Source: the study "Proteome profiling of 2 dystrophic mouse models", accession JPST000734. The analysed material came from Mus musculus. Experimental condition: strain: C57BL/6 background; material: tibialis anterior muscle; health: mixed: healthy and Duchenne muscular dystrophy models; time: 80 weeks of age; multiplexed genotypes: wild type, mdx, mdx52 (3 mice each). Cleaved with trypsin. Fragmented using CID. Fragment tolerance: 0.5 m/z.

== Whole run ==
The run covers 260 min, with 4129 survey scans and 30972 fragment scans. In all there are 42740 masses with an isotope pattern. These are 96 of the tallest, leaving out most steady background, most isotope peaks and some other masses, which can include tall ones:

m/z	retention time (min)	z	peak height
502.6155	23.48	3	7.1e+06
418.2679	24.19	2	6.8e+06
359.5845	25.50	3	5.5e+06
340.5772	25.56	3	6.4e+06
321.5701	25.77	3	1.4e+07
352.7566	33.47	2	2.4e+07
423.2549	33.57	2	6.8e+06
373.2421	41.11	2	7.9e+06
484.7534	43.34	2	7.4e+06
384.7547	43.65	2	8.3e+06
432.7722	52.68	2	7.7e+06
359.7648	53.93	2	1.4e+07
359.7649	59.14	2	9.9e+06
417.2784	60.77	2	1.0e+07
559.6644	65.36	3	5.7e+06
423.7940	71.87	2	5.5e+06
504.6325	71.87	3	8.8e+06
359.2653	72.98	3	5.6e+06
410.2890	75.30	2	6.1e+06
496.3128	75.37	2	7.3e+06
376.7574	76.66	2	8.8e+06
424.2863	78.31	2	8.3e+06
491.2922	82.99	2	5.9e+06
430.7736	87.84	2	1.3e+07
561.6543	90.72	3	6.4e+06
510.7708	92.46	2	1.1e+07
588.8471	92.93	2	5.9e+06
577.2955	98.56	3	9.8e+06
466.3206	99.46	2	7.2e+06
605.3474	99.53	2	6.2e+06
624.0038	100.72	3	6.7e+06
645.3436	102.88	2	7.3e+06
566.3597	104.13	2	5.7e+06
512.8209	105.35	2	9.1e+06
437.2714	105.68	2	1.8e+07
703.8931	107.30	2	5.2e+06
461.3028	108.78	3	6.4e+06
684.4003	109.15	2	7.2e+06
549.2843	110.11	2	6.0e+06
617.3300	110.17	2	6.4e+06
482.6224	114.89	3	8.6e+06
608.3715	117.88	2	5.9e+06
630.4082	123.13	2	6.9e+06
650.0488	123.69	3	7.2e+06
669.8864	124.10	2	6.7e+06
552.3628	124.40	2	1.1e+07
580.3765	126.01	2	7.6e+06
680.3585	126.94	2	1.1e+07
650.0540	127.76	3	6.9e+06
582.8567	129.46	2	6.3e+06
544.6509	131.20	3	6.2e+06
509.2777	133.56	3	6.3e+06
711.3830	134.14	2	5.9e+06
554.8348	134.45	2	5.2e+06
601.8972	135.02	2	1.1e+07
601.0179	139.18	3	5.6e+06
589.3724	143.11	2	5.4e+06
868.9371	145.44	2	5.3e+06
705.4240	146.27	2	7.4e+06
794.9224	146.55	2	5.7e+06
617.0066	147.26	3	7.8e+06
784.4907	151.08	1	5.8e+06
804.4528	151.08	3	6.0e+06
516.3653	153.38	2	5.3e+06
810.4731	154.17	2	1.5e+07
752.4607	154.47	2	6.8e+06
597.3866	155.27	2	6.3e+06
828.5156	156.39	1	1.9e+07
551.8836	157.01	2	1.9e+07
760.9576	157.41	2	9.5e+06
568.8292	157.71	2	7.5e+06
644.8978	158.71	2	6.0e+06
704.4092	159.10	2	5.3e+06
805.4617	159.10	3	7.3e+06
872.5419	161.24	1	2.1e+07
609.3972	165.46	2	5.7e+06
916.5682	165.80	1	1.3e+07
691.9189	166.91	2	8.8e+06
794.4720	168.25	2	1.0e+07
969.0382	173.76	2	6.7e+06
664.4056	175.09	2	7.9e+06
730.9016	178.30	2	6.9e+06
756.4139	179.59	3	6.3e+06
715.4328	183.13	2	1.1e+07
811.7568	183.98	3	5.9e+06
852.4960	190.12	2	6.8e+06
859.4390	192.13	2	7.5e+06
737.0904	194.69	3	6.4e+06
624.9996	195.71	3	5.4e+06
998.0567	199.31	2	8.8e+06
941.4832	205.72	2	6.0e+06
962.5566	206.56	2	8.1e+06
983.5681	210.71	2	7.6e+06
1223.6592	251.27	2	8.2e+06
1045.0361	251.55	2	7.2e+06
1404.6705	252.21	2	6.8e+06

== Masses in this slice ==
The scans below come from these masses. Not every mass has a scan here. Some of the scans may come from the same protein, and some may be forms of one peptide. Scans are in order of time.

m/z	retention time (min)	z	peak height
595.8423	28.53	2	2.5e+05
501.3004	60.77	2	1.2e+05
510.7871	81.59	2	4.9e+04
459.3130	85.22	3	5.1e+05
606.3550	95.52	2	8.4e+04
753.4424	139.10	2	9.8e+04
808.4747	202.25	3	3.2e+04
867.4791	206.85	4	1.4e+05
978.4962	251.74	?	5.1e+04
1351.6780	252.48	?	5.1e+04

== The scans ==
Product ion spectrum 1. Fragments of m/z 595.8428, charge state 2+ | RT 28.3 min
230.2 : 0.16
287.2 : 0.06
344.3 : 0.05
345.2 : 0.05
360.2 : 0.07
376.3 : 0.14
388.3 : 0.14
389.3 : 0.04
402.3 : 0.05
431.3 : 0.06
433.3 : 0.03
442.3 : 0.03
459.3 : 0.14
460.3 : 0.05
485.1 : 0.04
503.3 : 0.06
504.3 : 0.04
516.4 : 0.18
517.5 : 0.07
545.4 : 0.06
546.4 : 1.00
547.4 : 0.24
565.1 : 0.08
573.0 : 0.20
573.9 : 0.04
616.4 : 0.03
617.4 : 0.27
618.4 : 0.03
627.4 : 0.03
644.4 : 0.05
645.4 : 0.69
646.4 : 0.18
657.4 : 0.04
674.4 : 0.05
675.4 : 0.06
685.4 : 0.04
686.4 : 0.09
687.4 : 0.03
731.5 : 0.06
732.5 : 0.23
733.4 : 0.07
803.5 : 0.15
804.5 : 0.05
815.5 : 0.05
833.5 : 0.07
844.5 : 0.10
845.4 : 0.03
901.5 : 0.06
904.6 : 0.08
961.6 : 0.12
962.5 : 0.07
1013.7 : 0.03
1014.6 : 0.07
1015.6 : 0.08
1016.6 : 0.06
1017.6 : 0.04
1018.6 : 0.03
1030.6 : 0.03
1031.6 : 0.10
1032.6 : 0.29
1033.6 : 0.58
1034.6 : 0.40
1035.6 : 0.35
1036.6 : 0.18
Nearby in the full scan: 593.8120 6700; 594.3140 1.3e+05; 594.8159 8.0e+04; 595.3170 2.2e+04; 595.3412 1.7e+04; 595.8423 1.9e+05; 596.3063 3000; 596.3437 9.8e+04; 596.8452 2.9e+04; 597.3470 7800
Explained peaks:
* 230.2 = y5++
* 645.4 = y7 +VS
* 803.5 = y9 +AS
* 402.3 = y9++
* 388.3 = b2 +(tmt)-SA
* 1016.6 = b10
* 431.3 = a3
* 459.3 = y5 or b3
* 546.4 = y6 or b4
* 732.5 = y8 or b6
* 389.3 = b2 isotope
* 646.4 = y7 isotope
* 804.5 = y9 isotope
* 1017.6 = b10 isotope
Ranking:
  (tmt)-SAASVSVAGGR (0.50)
  (tmt)-DNGEGIK(tmt) (0.10)
The evidence is split between these peptides.
Protein: E3 ubiquitin-protein ligase MIB2 (Mib2, B2RUG2), if the peptide is right

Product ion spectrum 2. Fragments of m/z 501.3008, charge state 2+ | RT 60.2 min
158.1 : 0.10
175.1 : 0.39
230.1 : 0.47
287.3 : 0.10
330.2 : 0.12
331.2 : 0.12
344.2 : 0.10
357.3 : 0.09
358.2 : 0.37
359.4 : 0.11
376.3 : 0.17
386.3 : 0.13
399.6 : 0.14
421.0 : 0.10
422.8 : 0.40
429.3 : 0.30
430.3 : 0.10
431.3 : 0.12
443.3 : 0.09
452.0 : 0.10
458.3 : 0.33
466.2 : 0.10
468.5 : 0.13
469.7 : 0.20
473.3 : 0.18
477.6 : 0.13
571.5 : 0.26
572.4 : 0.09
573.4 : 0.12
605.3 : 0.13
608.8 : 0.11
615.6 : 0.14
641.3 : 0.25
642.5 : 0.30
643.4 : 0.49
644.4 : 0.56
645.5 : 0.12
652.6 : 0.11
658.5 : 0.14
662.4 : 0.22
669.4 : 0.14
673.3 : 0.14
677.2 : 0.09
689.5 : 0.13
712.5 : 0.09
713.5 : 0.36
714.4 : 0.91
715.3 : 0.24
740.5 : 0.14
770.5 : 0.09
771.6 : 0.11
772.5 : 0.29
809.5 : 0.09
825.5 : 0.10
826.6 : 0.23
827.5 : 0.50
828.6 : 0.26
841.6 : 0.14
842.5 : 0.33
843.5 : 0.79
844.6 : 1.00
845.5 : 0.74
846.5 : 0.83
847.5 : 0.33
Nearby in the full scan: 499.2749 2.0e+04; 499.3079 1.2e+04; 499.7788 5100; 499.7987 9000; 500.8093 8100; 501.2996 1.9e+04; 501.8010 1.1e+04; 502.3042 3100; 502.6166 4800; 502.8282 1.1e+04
Explained peaks:
* 175.1 = y1 +R
* 458.3 = y4 +GLL
* 573.4 = y5 +D
* 644.4 = y6 +A
* 358.2 = b2 +(tmt)-GA
* 429.3 = b3 +A
* 714.4 = b6 +DGL
* 827.5 = b7 +L
* 158.1 = y1-NH3
* 809.5 = b7-H2O
* 330.2 = a2
* 287.3 = b1 or y5++
* 359.4 = b2 isotope
* 430.3 = b3 isotope
* 645.5 = y6 isotope
* 828.6 = b7 isotope
Ranking:
  (tmt)-GAADGLLR (0.90)
Protein: Sortilin (Sort1, Q6PHU5)

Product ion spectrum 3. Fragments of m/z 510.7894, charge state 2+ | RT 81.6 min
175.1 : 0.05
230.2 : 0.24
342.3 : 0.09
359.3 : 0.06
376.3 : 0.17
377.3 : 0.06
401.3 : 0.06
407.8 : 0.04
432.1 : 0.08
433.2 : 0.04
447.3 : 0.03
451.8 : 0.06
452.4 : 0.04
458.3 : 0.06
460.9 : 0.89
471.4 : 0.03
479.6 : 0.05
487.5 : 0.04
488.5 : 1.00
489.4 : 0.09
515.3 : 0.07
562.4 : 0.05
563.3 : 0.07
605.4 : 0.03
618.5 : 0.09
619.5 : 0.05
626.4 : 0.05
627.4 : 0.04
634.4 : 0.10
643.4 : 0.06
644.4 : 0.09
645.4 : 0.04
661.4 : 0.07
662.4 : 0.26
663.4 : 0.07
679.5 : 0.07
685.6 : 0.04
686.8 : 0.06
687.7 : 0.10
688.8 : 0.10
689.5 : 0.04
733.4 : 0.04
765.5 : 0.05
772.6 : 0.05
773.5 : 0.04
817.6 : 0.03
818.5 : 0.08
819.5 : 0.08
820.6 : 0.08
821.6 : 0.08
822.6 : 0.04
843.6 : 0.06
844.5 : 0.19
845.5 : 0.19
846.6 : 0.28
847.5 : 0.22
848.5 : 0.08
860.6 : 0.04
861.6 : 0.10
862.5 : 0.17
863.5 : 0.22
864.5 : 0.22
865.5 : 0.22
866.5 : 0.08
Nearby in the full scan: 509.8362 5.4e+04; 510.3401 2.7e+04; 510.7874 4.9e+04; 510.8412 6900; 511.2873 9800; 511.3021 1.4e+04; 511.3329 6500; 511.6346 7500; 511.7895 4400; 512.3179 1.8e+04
Explained peaks:
* 175.1 = y1 +R
* 563.3 = y5
* 458.3 = b2 +(tmt)-EV
* 605.4 = b3 +M(ox)
* 733.4 = b5 +GA
* 846.6 = b6 +L
* 342.3 = y3-NH3
* 644.4 = b4-H2O
* 634.4 = a4
* 818.5 = a6
* 662.4 = y6 or b4
Ranking:
  (tmt)-EVM(ox)GALR (0.75)
  (tmt)-DLM(ox)GALR (0.10)
The evidence is split between these peptides.
Protein: Olfactory receptor 2V1 (Or2v1, Q8VGD6), if the peptide is right

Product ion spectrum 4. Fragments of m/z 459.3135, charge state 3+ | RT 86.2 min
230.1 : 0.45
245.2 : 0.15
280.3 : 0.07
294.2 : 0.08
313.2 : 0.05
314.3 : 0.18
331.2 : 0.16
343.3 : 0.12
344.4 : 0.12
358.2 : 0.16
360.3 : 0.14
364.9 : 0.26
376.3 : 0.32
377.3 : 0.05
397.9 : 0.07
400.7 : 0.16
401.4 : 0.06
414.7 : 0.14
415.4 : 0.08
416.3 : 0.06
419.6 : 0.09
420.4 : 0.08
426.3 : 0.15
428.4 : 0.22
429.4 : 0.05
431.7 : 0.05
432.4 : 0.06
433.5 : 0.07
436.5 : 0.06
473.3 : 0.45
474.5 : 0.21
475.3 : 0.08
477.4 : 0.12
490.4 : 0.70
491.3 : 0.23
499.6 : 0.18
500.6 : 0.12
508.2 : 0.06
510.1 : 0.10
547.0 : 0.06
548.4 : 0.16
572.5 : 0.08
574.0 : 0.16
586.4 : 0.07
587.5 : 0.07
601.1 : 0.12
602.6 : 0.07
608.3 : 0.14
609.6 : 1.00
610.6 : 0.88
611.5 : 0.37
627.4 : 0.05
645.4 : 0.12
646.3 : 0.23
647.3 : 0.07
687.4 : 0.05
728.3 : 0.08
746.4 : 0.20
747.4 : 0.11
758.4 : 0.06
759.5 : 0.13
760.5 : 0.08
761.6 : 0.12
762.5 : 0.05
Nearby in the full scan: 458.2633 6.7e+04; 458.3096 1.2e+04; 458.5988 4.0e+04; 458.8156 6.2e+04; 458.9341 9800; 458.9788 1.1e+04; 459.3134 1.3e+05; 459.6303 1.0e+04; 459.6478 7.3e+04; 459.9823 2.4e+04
Explained peaks:
* 376.3 = y1 +K(tmt)
* 477.4 = y2 +T
* 548.4 = y3 +A
* 414.7 = b4++
* 377.3 = y1 isotope
Ranking:
  (tmt)-AAK(tmt)VATK(tmt) (0.90)
Protein: PHD finger protein 3 (Phf3, B2RQG2)

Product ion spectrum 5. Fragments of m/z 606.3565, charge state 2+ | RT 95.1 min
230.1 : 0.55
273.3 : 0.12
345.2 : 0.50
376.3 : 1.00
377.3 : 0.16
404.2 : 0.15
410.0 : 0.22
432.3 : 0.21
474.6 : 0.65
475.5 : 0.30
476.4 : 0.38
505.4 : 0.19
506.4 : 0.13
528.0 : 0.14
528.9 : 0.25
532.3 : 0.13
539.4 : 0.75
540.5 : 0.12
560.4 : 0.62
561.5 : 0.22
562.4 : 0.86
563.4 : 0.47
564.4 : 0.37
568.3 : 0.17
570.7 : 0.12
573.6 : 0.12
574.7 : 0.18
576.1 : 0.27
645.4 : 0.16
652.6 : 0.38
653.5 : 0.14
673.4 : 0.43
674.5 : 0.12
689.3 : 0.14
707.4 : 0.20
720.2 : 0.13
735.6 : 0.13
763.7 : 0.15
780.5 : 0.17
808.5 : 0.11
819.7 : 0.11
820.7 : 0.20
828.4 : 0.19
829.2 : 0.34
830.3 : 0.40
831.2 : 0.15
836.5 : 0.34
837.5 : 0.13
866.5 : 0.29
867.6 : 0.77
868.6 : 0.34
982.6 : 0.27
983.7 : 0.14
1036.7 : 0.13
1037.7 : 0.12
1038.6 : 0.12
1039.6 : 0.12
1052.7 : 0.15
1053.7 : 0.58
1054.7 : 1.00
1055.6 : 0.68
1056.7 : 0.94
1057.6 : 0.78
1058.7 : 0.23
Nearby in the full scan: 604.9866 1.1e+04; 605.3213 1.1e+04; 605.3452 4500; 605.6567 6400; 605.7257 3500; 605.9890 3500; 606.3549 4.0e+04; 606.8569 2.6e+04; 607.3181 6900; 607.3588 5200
Explained peaks: -
Ranking: not identified

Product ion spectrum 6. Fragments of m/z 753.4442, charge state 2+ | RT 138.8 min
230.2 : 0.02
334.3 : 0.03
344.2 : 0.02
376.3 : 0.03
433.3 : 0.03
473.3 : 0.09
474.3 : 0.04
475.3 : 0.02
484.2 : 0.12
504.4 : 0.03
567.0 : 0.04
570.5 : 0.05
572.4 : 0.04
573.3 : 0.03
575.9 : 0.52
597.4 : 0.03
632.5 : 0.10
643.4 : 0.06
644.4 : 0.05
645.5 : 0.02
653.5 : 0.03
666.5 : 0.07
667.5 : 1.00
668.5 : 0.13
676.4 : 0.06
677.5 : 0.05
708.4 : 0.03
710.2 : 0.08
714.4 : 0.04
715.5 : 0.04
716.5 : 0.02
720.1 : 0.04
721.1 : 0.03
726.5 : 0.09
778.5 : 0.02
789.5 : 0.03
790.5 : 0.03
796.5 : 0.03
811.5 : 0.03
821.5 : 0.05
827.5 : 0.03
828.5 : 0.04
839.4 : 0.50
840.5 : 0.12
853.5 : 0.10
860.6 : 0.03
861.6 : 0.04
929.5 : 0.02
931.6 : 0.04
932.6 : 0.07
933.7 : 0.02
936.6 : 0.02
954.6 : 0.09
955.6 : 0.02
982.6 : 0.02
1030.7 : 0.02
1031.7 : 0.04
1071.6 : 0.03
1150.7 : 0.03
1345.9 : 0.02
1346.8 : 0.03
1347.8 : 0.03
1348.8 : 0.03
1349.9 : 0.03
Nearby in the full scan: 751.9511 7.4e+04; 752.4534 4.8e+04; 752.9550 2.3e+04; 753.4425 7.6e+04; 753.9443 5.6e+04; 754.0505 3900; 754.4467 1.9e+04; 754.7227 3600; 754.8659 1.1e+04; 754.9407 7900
Explained peaks:
* 376.3 = y1 +K(tmt)
* 473.3 = y2 +P
* 570.5 = y3 +P
* 667.5 = y4 +P
* 796.5 = y5 +E
* 853.5 = y6 +G
* 954.6 = y7 +T
* 1150.7 = y9 +PV
* 575.9 = y9++
* 632.5 = y10++ +I
* 653.5 = b6
* 839.4 = b8 +GE
* 778.5 = y5-H2O
* 821.5 = b8-H2O
* 811.5 = a8
* 474.3 = y2 isotope
* 668.5 = y4 isotope
* 840.5 = b8 isotope
* 955.6 = y7 isotope
Ranking:
  LEIPVTGEPPPK(tmt) (0.99)
Protein: Myosin-binding protein C, slow-type (Mybpc1, Q6P6L5)

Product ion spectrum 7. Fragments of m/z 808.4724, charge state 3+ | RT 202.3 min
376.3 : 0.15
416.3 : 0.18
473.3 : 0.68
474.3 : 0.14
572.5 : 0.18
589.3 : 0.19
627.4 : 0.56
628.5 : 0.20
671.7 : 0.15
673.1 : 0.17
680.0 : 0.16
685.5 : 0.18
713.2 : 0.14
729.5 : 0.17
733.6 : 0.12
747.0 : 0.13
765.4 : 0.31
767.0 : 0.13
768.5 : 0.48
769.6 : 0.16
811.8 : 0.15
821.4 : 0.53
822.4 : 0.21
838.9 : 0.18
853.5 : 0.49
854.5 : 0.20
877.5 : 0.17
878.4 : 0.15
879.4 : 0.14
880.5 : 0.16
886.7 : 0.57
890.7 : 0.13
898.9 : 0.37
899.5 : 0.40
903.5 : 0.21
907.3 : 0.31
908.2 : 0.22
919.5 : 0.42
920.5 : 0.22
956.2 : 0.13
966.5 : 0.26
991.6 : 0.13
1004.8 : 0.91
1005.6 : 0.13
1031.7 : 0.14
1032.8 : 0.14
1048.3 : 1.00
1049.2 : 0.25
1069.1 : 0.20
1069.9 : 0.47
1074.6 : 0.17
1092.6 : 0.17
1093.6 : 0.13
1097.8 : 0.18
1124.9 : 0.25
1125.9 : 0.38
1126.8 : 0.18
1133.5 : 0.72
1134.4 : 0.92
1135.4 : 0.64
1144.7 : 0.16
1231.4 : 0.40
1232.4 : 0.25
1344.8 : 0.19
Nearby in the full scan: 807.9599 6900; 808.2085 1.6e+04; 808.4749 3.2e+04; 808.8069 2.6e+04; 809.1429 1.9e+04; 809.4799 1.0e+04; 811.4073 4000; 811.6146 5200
Explained peaks:
* 589.3 = y3 +GK(tmt)R
* 903.5 = y6 +NAE
* 1031.7 = y7 +Q
* 1144.7 = y8 +L
* 1344.8 = y10 +SL
* 673.1 = y10++
* 729.5 = y11++ +L
* 899.5 = y14++ +PEL
* 956.2 = y15++ +N
* 1004.8 = y16++ +P
* 1048.3 = y17++ +S
* 416.3 = b2 +(tmt)-VS
* 627.4 = b4 +PN
* 966.5 = b7 +PEL
* 853.5 = b6 or b14++
* 628.5 = b4 isotope
Ranking:
  (tmt)-VSPNPELLSLLQNAEGK(tmt)R (0.99)
Protein: Synaptopodin-2 (Synpo2, Q91YE8)

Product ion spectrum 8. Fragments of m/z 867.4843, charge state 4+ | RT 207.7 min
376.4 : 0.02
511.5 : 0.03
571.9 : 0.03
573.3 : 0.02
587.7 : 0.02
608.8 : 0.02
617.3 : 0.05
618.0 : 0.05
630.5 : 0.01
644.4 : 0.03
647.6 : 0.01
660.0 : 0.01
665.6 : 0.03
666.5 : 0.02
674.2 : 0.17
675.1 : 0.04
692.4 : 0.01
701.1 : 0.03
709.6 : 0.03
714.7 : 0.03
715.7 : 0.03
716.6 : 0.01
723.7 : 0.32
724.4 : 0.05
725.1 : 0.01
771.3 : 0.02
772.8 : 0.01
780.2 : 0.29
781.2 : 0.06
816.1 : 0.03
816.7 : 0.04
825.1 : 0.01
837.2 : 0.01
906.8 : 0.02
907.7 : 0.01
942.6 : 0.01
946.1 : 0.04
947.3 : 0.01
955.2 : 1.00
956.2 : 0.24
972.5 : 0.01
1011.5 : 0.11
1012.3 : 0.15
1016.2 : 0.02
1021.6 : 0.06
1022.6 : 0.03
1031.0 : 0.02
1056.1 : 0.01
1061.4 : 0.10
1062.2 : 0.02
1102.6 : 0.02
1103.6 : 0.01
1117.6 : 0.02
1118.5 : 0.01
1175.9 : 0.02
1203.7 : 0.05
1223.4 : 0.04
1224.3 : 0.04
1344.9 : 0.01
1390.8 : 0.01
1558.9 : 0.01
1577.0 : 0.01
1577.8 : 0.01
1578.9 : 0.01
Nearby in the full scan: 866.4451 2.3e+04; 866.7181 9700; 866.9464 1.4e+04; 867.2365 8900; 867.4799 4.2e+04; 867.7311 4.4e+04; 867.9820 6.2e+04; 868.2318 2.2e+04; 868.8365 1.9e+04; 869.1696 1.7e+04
Explained peaks:
* 618.0 = y4
* 955.2 = y17++
* 1011.5 = y18++ +L
* 1061.4 = y19++ +V
* 1223.4 = y22++ +PDL
* 816.1 = y22+++
* 617.3 = b10++
* 674.2 = b11++ +L
* 723.7 = b12++ +V
* 780.2 = b13++ +L
Ranking:
  (tmt)-HIADLAGNPDLVLPVPAFNVIN(deam)GGSHAGNK(tmt) (0.85)
  (tmt)-HIADLAGNPDLVLPVPAFN(deam)VINGGSHAGNK(tmt) (0.10)
Positional isomers that this scan does not fully resolve.
Protein: Beta-enolase (Eno3, P21550)

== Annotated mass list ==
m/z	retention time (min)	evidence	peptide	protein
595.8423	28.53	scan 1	(tmt)-SAASVSVAGGR (uncertain)	Mib2, if the peptide is right
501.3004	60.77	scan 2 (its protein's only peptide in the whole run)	(tmt)-GAADGLLR	Sort1 (rests on one peptide)
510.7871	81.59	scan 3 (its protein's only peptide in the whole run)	(tmt)-EVM(ox)GALR (uncertain)	Or2v1, if the peptide is right (rests on one peptide)
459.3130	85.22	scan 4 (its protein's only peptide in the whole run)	(tmt)-AAK(tmt)VATK(tmt)	Phf3 (rests on one peptide)
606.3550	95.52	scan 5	unknown	-
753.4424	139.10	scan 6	LEIPVTGEPPPK(tmt)	Mybpc1
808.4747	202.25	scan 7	(tmt)-VSPNPELLSLLQNAEGK(tmt)R	Synpo2
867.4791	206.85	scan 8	(tmt)-HIADLAGNPDLVLPVPAFNVIN(deam)GGSHAGNK(tmt) (site uncertain)	Eno3
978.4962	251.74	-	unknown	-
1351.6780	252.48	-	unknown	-